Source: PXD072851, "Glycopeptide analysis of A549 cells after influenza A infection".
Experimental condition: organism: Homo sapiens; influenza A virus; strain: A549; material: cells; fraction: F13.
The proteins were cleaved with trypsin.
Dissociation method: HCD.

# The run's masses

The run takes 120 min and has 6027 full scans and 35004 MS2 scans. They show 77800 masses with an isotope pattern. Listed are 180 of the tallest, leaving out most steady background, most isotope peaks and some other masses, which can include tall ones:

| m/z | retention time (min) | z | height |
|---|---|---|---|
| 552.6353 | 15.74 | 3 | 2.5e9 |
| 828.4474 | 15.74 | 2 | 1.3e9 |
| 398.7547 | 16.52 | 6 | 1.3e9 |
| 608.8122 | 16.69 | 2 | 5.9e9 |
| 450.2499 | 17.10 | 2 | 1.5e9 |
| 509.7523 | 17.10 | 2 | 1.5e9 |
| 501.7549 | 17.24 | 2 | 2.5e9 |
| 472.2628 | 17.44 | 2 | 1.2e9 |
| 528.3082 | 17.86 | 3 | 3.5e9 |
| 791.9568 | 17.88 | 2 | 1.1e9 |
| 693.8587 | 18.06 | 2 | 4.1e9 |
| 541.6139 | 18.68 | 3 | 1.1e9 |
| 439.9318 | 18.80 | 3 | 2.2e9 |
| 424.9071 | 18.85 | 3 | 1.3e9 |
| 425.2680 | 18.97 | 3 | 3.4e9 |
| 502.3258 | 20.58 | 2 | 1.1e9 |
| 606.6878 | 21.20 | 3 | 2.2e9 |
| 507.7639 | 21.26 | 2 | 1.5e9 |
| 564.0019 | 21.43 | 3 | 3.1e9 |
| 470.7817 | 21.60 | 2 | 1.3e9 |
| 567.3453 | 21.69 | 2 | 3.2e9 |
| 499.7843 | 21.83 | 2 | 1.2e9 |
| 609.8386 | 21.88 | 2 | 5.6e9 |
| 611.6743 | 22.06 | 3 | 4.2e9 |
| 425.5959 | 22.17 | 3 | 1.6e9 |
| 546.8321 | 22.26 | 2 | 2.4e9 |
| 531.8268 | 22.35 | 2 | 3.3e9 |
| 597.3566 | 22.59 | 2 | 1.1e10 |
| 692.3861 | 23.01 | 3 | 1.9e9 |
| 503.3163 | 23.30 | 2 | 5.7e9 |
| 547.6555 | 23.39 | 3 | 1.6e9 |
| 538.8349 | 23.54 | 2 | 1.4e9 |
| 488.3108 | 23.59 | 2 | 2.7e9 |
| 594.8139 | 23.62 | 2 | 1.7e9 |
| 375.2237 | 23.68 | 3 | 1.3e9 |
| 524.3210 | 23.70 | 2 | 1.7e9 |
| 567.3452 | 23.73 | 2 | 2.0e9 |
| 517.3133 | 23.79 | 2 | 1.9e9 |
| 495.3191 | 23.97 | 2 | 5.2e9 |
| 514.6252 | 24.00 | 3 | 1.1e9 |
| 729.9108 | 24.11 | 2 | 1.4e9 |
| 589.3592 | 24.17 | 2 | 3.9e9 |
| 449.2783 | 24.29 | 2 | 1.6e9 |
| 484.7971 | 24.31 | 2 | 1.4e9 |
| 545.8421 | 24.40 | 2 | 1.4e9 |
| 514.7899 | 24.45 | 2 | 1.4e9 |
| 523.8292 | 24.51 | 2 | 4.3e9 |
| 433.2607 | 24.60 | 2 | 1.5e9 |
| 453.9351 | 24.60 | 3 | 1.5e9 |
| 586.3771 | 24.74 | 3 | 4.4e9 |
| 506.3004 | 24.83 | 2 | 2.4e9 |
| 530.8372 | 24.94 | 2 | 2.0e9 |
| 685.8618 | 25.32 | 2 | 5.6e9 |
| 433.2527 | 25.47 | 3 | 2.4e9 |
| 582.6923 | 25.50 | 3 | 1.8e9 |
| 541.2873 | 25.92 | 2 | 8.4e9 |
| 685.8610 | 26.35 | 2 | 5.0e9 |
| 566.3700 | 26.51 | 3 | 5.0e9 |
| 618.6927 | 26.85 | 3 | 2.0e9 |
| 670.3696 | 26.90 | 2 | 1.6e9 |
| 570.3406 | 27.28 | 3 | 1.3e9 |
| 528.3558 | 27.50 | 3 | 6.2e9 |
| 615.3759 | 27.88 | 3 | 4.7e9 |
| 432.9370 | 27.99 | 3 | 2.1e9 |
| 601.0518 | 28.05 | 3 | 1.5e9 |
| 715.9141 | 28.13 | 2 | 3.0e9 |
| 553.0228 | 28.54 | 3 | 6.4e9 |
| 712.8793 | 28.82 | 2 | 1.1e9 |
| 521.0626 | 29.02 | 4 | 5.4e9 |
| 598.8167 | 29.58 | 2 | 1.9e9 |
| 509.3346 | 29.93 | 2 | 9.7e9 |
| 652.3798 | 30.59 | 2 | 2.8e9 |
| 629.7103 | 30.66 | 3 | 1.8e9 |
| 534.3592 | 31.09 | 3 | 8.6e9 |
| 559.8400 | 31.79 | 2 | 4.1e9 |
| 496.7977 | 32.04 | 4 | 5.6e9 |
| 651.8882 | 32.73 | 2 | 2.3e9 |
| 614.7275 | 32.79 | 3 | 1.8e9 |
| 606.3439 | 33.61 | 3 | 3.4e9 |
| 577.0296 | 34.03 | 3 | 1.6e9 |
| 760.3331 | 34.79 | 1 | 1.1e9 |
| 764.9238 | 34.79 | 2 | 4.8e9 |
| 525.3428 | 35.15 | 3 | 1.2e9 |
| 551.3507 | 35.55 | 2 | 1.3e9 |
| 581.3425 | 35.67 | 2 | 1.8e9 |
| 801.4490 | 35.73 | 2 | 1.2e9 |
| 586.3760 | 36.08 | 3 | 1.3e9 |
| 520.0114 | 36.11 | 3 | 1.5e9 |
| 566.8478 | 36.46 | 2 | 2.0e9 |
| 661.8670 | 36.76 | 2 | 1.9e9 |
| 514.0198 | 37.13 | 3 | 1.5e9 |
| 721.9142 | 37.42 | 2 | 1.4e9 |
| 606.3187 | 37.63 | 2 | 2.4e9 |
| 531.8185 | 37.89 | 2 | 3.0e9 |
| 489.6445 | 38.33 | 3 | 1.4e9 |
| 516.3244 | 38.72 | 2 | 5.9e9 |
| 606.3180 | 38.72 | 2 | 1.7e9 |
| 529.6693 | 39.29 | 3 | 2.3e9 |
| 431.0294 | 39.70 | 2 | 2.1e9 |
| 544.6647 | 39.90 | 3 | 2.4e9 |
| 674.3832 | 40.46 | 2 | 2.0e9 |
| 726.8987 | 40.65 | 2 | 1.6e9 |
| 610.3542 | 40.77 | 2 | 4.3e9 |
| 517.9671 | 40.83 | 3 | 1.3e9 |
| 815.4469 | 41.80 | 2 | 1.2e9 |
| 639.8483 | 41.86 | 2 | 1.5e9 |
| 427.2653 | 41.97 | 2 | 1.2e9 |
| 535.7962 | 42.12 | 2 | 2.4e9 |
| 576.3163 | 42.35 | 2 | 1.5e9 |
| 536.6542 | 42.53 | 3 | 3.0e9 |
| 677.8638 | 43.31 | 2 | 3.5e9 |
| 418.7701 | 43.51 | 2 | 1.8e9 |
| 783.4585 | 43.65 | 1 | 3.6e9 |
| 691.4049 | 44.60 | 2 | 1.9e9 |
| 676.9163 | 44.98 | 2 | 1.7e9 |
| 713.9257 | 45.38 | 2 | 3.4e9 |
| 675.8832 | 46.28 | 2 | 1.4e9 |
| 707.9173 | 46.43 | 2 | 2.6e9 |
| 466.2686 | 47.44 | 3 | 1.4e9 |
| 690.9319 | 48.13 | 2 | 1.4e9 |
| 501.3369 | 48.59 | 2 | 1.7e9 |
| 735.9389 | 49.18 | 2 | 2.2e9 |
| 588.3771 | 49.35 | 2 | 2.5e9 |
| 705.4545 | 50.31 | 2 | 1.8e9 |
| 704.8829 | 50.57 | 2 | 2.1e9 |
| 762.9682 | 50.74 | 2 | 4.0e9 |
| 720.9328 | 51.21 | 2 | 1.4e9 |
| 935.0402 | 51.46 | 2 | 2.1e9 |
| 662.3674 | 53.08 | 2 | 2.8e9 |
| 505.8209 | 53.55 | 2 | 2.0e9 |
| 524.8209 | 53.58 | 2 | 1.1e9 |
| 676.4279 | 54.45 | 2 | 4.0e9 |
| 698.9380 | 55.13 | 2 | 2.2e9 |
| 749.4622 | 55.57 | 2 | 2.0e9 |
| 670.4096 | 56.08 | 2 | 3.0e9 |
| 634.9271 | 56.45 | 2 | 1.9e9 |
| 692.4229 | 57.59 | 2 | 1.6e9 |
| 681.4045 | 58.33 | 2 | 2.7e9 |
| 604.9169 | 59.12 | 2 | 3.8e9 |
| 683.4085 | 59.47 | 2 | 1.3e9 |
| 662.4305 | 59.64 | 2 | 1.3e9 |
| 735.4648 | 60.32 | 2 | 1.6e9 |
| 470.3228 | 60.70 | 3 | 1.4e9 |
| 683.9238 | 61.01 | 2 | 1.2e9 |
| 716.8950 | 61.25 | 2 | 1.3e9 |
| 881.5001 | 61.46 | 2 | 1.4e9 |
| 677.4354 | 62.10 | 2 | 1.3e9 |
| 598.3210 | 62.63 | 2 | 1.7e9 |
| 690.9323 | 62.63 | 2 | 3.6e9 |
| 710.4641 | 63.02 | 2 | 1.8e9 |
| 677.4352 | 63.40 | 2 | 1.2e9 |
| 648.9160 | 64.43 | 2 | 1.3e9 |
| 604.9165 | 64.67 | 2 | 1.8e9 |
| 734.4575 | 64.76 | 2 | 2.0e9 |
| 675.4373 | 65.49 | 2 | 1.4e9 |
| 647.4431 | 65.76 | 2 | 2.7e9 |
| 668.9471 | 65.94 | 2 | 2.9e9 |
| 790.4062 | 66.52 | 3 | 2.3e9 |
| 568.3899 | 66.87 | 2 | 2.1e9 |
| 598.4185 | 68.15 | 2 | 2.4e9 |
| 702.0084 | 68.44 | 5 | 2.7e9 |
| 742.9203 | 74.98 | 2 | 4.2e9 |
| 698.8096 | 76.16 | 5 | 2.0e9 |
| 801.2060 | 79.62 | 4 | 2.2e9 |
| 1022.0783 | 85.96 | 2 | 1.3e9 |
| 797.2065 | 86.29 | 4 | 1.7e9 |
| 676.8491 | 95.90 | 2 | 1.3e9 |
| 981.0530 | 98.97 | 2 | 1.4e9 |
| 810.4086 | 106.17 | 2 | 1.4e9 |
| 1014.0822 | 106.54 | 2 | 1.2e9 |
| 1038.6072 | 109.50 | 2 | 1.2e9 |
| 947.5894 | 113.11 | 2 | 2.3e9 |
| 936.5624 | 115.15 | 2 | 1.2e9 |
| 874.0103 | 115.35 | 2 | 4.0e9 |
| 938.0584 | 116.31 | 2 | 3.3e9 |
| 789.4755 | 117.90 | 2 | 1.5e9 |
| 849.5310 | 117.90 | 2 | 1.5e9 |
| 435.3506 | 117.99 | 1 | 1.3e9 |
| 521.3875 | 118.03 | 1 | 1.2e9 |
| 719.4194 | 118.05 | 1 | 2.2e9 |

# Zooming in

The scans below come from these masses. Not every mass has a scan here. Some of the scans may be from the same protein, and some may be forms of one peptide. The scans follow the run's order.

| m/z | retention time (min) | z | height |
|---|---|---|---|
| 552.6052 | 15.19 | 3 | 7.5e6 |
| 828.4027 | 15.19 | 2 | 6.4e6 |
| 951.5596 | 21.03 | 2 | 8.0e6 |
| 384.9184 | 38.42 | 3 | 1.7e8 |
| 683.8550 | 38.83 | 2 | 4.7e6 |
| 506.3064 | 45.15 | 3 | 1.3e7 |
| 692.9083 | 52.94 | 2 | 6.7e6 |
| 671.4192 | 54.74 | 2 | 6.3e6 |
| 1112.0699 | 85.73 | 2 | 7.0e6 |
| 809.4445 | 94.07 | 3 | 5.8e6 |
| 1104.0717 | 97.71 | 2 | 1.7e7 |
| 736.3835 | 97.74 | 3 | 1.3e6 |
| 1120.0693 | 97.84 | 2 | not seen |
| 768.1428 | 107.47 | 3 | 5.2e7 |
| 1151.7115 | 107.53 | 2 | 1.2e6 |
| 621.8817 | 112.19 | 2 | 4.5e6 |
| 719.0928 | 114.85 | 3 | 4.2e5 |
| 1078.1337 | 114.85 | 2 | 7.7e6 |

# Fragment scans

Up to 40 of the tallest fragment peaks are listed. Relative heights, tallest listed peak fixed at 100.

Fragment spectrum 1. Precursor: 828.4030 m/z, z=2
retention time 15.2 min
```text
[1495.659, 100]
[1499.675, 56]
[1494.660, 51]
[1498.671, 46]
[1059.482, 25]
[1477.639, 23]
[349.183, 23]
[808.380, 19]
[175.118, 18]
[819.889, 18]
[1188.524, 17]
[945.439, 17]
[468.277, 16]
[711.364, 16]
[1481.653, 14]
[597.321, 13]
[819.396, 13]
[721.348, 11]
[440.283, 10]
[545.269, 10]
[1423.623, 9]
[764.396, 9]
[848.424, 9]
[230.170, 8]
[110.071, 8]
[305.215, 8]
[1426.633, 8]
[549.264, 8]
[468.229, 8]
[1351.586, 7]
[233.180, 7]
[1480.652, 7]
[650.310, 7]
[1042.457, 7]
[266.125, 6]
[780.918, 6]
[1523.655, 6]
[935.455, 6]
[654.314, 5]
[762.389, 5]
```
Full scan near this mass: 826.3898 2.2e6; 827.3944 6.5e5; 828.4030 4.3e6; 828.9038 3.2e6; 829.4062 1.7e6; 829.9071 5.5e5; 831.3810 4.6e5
Best match: (tmtpro)-YENHSATAESSR
Estimated confidence: 0.99
Alternative assignments: none close
Protein: Receptor-type tyrosine-protein phosphatase kappa (PTPRK, Q15262)
Fragment matches: 110.071 (imm H), 175.118 (y1), 305.215 (intact tag), 349.183 (y3), 440.283 (a1), 468.277 (b1), 545.269 (b7-18^2+), 549.264 (y5), 597.321 (b2), 650.310 (y6), 654.314 (b9^2+), 711.364 (b3), 721.348 (y7), 808.380 (y8), 819.396 (precursor-18^2+), 819.889 (precursor-17^2+), 848.424 (b4), 935.455 (b5), 945.439 (y9), 1042.457 (y10-17), 1059.482 (y10), 1188.524 (y11)

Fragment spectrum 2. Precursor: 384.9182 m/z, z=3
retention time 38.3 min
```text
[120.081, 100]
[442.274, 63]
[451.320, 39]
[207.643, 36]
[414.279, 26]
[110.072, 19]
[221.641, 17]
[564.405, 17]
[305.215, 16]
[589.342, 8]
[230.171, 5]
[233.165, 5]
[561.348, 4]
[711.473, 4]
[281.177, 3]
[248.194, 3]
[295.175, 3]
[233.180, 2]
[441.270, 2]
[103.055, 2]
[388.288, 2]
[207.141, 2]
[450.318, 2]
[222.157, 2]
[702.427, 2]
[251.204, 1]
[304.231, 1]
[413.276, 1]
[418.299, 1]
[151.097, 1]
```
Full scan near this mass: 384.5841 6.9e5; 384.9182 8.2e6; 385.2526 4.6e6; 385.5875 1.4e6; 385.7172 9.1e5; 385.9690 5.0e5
Best match: LRATFLK(tmtpro)
Estimated confidence: 0.75
Alternative assignments: none close
Protein: WASH complex subunit 5 (WASHC5, Q12768), if the peptide is right
Fragment matches: 120.081 (imm F), 221.641 (b4^2+), 295.175 (b5^2+), 305.215 (intact tag), 414.279 (a4), 442.274 (b4), 451.320 (y1), 561.348 (a5), 564.405 (y2), 589.342 (b5), 702.427 (b6), 711.473 (y3)

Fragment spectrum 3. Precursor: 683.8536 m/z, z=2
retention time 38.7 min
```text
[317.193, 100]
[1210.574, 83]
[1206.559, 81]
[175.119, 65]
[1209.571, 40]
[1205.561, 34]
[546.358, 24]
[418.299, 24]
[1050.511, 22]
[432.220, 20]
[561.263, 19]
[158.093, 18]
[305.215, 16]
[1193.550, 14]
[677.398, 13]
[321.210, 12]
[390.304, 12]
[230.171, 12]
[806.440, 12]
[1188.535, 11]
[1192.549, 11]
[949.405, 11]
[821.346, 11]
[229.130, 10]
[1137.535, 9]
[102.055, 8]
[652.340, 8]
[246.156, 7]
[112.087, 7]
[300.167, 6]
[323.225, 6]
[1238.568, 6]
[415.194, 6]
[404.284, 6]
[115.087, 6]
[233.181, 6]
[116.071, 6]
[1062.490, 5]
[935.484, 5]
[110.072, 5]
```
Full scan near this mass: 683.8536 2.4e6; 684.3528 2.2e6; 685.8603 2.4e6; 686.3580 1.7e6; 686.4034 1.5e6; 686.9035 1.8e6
Best match: (tmtpro)-LQMEEDAAR
Estimated confidence: 0.99
Alternative assignments: none close
Protein: Envoplakin (EVPL, Q92817)
Fragment matches: 102.055 (imm E), 112.087 (imm R-17), 158.093 (y1-17), 175.119 (y1), 229.130 (y2-17), 246.156 (y2), 300.167 (y3-17), 305.215 (intact tag), 317.193 (y3), 390.304 (a1), 415.194 (y4-17), 418.299 (b1), 432.220 (y4), 546.358 (b2), 561.263 (y5), 677.398 (b3), 806.440 (b4), 821.346 (y7), 935.484 (b5), 949.405 (y8), 1050.511 (b6)

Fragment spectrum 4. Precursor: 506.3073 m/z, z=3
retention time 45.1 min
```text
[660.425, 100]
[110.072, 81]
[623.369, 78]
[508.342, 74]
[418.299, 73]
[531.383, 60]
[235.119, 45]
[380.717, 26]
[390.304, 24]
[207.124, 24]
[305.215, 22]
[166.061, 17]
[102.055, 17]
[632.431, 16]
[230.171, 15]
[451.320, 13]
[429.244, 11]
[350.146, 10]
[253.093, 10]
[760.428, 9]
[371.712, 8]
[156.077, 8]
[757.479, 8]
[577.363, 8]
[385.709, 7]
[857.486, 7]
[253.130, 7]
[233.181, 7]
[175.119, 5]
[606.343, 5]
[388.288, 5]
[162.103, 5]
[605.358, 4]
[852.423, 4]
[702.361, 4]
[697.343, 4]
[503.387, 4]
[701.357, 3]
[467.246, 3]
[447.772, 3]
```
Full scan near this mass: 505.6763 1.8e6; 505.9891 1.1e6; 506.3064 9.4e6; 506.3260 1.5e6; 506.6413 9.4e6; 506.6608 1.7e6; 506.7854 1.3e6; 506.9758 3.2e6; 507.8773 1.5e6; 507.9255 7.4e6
Best match: unidentified

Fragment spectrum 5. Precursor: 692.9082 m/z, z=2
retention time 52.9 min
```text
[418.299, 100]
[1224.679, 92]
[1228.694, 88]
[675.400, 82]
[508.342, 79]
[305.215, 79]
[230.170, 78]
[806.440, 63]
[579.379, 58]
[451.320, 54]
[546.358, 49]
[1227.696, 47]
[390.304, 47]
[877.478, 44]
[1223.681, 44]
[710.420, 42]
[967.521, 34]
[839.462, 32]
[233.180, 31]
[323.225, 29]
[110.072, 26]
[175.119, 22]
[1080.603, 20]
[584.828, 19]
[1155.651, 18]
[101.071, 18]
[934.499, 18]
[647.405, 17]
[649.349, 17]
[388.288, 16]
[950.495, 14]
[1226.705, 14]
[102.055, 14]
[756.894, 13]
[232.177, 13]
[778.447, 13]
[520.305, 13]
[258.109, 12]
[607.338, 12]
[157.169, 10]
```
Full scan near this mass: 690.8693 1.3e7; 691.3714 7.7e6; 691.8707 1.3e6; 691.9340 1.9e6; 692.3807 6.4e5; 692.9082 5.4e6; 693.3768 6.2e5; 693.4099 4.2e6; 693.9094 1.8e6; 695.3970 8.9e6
Best match: (tmtpro)-LQEMAGK(tmtpro)
Estimated confidence: 0.99
Alternative assignments: none close
Protein: Envoplakin (EVPL, Q92817)
Fragment matches: 101.071 (imm Q), 102.055 (imm E), 258.109 (QE internal), 305.215 (intact tag), 390.304 (a1), 418.299 (b1), 451.320 (y1), 508.342 (y2), 546.358 (b2), 579.379 (y3), 647.405 (a3), 675.400 (b3), 710.420 (y4), 778.447 (a4), 806.440 (b4), 839.462 (y5), 877.478 (b5), 934.499 (b6), 950.495 (y6-17), 967.521 (y6)

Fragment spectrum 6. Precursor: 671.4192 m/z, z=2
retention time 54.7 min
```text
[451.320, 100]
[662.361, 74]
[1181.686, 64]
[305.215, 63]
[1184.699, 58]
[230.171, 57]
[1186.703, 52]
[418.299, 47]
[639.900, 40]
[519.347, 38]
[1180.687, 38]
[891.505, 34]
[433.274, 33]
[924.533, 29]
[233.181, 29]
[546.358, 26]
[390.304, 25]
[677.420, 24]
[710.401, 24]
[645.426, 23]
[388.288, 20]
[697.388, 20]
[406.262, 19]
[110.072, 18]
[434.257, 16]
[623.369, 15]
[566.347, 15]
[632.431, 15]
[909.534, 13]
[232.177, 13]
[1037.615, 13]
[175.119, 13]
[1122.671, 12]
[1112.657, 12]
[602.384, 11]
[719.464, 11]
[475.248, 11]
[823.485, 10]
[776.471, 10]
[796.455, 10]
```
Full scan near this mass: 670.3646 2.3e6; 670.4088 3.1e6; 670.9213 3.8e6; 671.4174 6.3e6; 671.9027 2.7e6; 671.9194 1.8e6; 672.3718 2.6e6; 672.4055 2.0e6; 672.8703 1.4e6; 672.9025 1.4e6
Best match: (tmtpro)-ITLSGDK(tmtpro)
Estimated confidence: 0.99
Alternative assignments: none close
Protein: BTB/POZ domain-containing protein KCTD1 (KCTD1, Q719H9)
Fragment matches: 305.215 (intact tag), 390.304 (a1), 418.299 (b1), 451.320 (y1), 519.347 (b2), 566.347 (y2), 623.369 (y3), 632.431 (b3), 710.401 (y4), 719.464 (b4), 823.485 (y5), 891.505 (b6), 924.533 (y6)

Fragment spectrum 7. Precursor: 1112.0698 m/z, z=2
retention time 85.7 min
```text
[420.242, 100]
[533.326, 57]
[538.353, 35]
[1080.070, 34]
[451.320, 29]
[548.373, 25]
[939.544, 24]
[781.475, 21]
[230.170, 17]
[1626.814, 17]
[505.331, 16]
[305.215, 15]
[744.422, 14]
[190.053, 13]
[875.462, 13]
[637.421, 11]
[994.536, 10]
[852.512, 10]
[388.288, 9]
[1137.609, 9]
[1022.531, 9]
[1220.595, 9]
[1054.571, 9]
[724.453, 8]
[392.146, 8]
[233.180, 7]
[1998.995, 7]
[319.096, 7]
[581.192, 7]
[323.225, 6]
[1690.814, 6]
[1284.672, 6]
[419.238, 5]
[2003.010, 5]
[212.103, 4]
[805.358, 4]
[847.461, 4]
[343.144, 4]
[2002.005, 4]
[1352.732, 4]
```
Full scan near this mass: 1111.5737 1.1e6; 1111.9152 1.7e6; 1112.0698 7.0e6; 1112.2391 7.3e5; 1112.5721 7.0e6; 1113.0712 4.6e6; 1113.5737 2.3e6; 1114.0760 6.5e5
Best match: (tmtpro)-DIPNMFM(ox)DSAGSVSK(tmtpro)
Estimated confidence: 0.99
Alternative assignments: none close
Protein: Erlin-2 (ERLIN2, O94905)
Fragment matches: 212.103 (PN internal), 305.215 (intact tag), 343.144 (PNM internal), 420.242 (b1), 451.320 (y1), 505.331 (a2), 533.326 (b2), 538.353 (y2), 637.421 (y3), 724.453 (y4), 744.422 (b4), 781.475 (y5), 852.512 (y6), 875.462 (b5), 939.544 (y7), 994.536 (a6), 1022.531 (b6), 1054.571 (y8), 1080.070 (precursor-64^2+), 1137.609 (y9-64), 1220.595 (b8-64), 1284.672 (y10-64), 1626.814 (y13-64), 1690.814 (y13)

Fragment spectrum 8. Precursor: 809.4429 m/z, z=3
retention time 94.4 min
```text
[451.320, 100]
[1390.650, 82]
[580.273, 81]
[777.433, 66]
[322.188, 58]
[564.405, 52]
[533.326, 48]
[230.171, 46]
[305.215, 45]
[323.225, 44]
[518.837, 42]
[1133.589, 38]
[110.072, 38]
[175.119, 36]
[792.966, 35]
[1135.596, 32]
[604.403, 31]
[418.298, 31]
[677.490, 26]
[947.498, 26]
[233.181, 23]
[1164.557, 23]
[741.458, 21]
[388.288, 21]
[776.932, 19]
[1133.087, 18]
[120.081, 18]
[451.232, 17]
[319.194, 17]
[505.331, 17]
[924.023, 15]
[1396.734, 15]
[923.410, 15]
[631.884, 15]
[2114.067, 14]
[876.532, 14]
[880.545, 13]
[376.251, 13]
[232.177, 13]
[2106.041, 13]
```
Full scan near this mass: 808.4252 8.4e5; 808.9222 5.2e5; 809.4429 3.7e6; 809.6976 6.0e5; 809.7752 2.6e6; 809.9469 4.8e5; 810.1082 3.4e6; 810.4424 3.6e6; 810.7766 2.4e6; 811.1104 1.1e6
Best match: (tmtpro)-LDAK(tmtpro)PELQDLDEEFR
Estimated confidence: 0.99
Alternative assignments: none close
Protein: WASH complex subunit 5 (WASHC5, Q12768)
Fragment matches: 120.081 (imm F), 175.119 (y1), 305.215 (intact tag), 322.188 (y2), 418.298 (b1), 451.232 (y3), 505.331 (a2), 518.837 (b4^2+), 533.326 (b2), 580.273 (y4), 631.884 (b6^2+), 923.410 (y7), 924.023 (b11^2+), 947.498 (y13^2+), 1164.557 (y9), 1390.650 (y11)

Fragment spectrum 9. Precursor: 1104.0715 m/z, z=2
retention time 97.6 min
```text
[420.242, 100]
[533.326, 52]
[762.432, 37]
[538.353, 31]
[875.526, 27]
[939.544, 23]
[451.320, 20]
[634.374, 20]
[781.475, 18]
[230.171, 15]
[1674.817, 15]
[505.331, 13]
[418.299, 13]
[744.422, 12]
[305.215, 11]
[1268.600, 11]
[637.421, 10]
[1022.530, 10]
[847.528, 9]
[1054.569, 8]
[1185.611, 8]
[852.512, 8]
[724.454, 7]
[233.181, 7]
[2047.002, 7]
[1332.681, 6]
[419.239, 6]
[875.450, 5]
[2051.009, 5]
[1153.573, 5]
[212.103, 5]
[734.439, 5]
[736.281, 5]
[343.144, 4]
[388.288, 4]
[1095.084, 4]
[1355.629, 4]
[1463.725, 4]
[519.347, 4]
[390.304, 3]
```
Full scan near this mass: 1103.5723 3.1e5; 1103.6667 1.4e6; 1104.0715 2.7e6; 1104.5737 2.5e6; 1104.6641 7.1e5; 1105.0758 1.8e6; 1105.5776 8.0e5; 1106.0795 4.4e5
Against scan 7, this peptide measures about 16.00 Da lighter. Shared peaks include scan 7's y1, y2, y3, y4, y5, y6, y7 and y8. Shifted by that mass: that scan's y13 to 1674.817.
Best match: (tmtpro)-DIPNMFMDSAGSVSK(tmtpro)
Estimated confidence: 0.99
Alternative assignments: none close
Protein: Erlin-2 (ERLIN2, O94905)
Fragment matches: 212.103 (PN internal), 305.215 (intact tag), 343.144 (PNM internal), 420.242 (b1), 451.320 (y1), 505.331 (a2), 533.326 (b2), 538.353 (y2), 637.421 (y3), 724.454 (y4), 736.281 (PNMFMD internal), 744.422 (b4), 781.475 (y5), 852.512 (y6), 939.544 (y7), 1022.530 (b6), 1054.569 (y8), 1153.573 (b7), 1185.611 (y9), 1268.600 (b8), 1332.681 (y10), 1355.629 (b9), 1463.725 (y11), 1674.817 (y13)

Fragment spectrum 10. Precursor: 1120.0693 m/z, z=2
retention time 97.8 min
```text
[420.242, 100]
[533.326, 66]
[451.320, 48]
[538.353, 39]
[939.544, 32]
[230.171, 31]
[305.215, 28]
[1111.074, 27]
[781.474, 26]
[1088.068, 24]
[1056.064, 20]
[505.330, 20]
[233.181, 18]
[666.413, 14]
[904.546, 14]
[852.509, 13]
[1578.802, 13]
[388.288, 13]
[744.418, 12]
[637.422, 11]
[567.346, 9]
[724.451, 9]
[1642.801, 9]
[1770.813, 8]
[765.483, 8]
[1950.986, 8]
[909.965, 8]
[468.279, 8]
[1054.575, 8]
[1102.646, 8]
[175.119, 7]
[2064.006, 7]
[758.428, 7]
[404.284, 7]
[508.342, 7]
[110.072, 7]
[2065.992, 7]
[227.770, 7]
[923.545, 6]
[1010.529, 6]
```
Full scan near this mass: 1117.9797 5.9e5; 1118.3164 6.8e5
Relative to scan 7, the neutral mass is about 16.00 Da heavier. Shared peaks include scan 7's y1, y2, y3, y4, y5, y6, y7 and y8.
Best match: (tmtpro)-DIPNM(ox)FM(ox)DSAGSVSK(tmtpro)
Estimated confidence: 0.99
Alternative assignments: none close
Protein: Erlin-2 (ERLIN2, O94905)
Fragment matches: 305.215 (intact tag), 420.242 (b1), 451.320 (y1), 505.330 (a2), 533.326 (b2), 538.353 (y2), 637.422 (y3), 724.451 (y4), 744.418 (b4), 781.474 (y5), 852.509 (y6), 939.544 (y7), 1054.575 (y8), 1088.068 (precursor-64^2+), 1642.801 (y13-64), 1770.813 (b14-18)

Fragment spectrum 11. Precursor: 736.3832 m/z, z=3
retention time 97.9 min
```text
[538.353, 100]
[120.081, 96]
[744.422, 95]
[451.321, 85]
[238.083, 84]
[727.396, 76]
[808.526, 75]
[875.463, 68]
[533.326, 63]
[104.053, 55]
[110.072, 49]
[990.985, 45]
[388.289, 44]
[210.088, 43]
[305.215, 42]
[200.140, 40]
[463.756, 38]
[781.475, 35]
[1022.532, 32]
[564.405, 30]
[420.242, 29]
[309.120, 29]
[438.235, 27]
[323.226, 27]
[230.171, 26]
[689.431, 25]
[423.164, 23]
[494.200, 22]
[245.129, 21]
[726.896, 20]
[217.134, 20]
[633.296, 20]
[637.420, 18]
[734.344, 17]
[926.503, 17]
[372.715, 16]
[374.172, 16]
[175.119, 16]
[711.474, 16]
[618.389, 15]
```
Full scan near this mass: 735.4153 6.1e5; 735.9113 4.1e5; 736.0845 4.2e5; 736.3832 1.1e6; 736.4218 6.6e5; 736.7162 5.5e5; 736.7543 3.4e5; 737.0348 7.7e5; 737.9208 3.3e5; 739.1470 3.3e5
The same neutral mass as scan 9, at another charge and at about the same time. Recurring here: that scan's b1, b2, b4, b6, y1, y2, y3 and y5.
Best match: (tmtpro)-DIPNMFMDSAGSVSK(tmtpro)
Estimated confidence: 0.99
Alternative assignments: none close
Protein: Erlin-2 (ERLIN2, O94905)
Fragment matches: 104.053 (imm M), 120.081 (imm F), 305.215 (intact tag), 420.242 (b1), 451.321 (y1), 533.326 (b2), 538.353 (y2), 637.420 (y3), 727.396 (b4-17), 744.422 (b4), 781.475 (y5), 875.463 (b5), 1022.532 (b6)

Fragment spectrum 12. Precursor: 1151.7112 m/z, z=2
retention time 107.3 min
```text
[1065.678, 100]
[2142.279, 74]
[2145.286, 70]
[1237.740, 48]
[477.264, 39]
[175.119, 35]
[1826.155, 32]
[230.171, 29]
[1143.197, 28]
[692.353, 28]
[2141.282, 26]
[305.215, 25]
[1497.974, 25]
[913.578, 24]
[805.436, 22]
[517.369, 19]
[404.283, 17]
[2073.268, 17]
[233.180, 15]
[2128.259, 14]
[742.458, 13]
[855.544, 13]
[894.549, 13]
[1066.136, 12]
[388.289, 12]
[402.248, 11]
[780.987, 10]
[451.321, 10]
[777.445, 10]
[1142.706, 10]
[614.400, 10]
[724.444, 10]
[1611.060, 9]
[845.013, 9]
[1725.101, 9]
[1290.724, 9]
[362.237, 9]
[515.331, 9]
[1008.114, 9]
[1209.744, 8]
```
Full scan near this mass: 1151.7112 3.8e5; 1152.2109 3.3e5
Best match: (tmtpro)-GDTNIK(tmtpro)PILQVINIR
Estimated confidence: 0.99
Alternative assignments: none close
Protein: Replication protein A 70 kDa DNA-binding subunit (RPA1, P27694)
Fragment matches: 175.119 (y1), 305.215 (intact tag), 362.237 (b1), 402.248 (y3), 477.264 (b2), 515.331 (y4), 614.400 (y5), 692.353 (b4), 724.444 (b8^2+), 742.458 (y6), 777.445 (a5), 780.987 (b9^2+), 805.436 (b5), 845.013 (b10^2+), 855.544 (y7), 894.549 (b11^2+), 913.578 (y13^2+), 1008.114 (b13^2+), 1065.678 (y9), 1142.706 (precursor-18^2+), 1143.197 (precursor-17^2+), 1209.744 (a6), 1237.740 (b6), 1497.974 (y10), 1611.060 (y11), 1725.101 (y12), 1826.155 (y13)

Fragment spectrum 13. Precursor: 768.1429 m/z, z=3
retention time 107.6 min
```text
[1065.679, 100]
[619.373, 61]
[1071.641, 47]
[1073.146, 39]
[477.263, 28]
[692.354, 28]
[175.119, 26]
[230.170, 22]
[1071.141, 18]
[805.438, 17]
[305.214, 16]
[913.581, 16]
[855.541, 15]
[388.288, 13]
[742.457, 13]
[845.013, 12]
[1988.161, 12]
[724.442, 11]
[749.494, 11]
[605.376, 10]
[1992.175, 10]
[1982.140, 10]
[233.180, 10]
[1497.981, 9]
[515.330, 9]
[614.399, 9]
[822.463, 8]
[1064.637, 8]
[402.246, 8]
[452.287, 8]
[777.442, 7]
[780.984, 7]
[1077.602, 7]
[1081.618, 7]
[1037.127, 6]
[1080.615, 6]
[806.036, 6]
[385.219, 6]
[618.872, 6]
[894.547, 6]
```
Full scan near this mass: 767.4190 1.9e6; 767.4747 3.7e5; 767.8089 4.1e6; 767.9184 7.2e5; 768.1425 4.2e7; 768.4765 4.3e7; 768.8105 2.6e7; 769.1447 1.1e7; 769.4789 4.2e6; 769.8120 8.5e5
The same neutral mass as scan 12, in a different charge state and at about the same time. The peaks in common include that scan's y3, y4, y5, y6, y7, y9, y10 and y13^2+.
Best match: (tmtpro)-GDTNIK(tmtpro)PILQVINIR
Estimated confidence: 0.99
Alternative assignments: none close
Protein: Replication protein A 70 kDa DNA-binding subunit (RPA1, P27694)
Fragment matches: 175.119 (y1), 305.214 (intact tag), 385.219 (y3-17), 402.246 (y3), 452.287 (PILQ internal), 477.263 (b2), 515.330 (y4), 614.399 (y5), 619.373 (b6^2+), 692.354 (b4), 724.442 (b8^2+), 742.457 (y6), 749.494 (y10^2+), 777.442 (a5), 780.984 (b9^2+), 805.438 (b5), 806.036 (y11^2+), 845.013 (b10^2+), 855.541 (y7), 894.547 (b11^2+), 913.581 (y13^2+), 1065.679 (y9), 1497.981 (y10)

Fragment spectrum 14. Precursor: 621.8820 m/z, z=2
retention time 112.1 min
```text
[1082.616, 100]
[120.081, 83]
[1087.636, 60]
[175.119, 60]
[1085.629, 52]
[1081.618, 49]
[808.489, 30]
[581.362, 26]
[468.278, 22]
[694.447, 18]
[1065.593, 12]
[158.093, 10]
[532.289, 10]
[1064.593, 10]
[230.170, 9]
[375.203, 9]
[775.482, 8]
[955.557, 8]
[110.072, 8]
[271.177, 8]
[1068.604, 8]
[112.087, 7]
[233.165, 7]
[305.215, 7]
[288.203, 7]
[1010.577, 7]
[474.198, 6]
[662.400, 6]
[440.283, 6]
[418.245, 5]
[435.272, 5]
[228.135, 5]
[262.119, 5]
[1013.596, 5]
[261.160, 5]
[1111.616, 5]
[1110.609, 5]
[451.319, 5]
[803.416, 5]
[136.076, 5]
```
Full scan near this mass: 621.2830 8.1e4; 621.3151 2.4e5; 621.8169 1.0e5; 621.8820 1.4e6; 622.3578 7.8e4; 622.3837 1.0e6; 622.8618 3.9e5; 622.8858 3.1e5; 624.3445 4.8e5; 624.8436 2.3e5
Best match: (tmtpro)-YILNFLR
Estimated confidence: 0.99
Alternative assignments: none close
Protein: BTB/POZ domain-containing protein KCTD1 (KCTD1, Q719H9) (or a close relative)
Fragment matches: 112.087 (imm R-17), 120.081 (imm F), 136.076 (imm Y), 158.093 (y1-17), 175.119 (y1), 228.135 (LN internal), 233.165 (FL-28 internal), 261.160 (FL internal), 262.119 (NF internal), 271.177 (y2-17), 288.203 (y2), 305.215 (intact tag), 375.203 (LNF internal), 418.245 (y3-17), 435.272 (y3), 440.283 (a1), 468.278 (b1), 532.289 (y4-17), 581.362 (b2), 662.400 (y5), 694.447 (b3), 775.482 (y6), 808.489 (b4), 955.557 (b5)

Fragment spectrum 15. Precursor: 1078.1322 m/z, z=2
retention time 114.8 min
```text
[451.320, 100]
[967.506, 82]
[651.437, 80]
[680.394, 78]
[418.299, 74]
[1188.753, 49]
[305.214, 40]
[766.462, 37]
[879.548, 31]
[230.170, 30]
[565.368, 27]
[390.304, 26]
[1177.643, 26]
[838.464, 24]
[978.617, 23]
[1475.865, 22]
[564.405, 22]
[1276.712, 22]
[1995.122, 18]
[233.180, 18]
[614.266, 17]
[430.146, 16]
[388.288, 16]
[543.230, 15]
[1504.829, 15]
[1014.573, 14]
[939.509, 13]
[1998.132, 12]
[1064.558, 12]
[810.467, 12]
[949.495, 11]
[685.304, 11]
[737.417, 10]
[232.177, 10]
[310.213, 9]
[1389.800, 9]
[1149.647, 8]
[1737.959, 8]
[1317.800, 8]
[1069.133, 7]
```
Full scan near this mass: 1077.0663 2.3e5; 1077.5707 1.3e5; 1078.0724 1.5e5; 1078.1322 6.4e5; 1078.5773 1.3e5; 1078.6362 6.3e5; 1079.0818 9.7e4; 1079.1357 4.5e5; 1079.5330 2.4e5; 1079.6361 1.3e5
Best match: (tmtpro)-LFDGTEPIVLDSLK(tmtpro)
Estimated confidence: 0.99
Alternative assignments: none close
Protein: BTB/POZ domain-containing protein KCTD1 (KCTD1, Q719H9)
Fragment matches: 305.214 (intact tag), 310.213 (PIV internal), 390.304 (a1), 418.299 (b1), 451.320 (y1), 564.405 (y2), 565.368 (b2), 651.437 (y3), 680.394 (b3), 737.417 (b4), 766.462 (y4), 810.467 (a5), 838.464 (b5), 879.548 (y5), 939.509 (a6), 949.495 (b6-18), 967.506 (b6), 978.617 (y6), 1064.558 (b7), 1069.133 (precursor-18^2+), 1149.647 (a8), 1177.643 (b8), 1188.753 (y8), 1276.712 (b9), 1317.800 (y9), 1389.800 (b10), 1475.865 (y11), 1504.829 (b11), 1737.959 (y13)

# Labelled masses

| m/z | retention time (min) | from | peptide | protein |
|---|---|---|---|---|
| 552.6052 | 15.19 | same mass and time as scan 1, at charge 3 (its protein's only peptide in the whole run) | (tmtpro)-YENHSATAESSR | PTPRK (rests on one peptide) |
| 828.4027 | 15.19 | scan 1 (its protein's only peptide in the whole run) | (tmtpro)-YENHSATAESSR | PTPRK (rests on one peptide) |
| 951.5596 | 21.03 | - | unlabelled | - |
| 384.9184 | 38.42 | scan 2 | LRATFLK(tmtpro) (uncertain) | WASHC5, if the peptide is right |
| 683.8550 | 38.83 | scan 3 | (tmtpro)-LQMEEDAAR | EVPL |
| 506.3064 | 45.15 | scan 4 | unlabelled | - |
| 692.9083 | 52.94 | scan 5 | (tmtpro)-LQEMAGK(tmtpro) | EVPL |
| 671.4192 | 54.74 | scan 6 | (tmtpro)-ITLSGDK(tmtpro) | KCTD1 |
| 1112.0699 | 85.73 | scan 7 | (tmtpro)-DIPNMFM(ox)DSAGSVSK(tmtpro) | ERLIN2 |
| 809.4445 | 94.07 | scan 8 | (tmtpro)-LDAK(tmtpro)PELQDLDEEFR | WASHC5 |
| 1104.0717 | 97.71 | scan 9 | (tmtpro)-DIPNMFMDSAGSVSK(tmtpro) | ERLIN2 |
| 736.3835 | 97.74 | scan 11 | (tmtpro)-DIPNMFMDSAGSVSK(tmtpro) | ERLIN2 |
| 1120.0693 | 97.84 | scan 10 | (tmtpro)-DIPNM(ox)FM(ox)DSAGSVSK(tmtpro) | ERLIN2 |
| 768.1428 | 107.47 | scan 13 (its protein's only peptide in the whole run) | (tmtpro)-GDTNIK(tmtpro)PILQVINIR | RPA1 (rests on one peptide) |
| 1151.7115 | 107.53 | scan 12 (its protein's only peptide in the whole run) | (tmtpro)-GDTNIK(tmtpro)PILQVINIR | RPA1 (rests on one peptide) |
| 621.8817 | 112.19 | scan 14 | (tmtpro)-YILNFLR | KCTD1 (or a close relative) |
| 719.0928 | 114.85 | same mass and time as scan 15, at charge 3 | (tmtpro)-LFDGTEPIVLDSLK(tmtpro) | KCTD1 |
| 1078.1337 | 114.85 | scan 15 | (tmtpro)-LFDGTEPIVLDSLK(tmtpro) | KCTD1 |

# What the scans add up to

- Scans 3 and 5: 2 peptides of Envoplakin (EVPL, Q92817). These scans cover residues 1097-1105 and 1217-1223 of its 2033 residues.
- Scans 6, 14 and 15: 3 peptides of BTB/POZ domain-containing protein KCTD1 (KCTD1, Q719H9). These scans cover residues 59-72, 86-92 and 155-161 of its 257 residues. 1 of the peptides could also come from a close relative.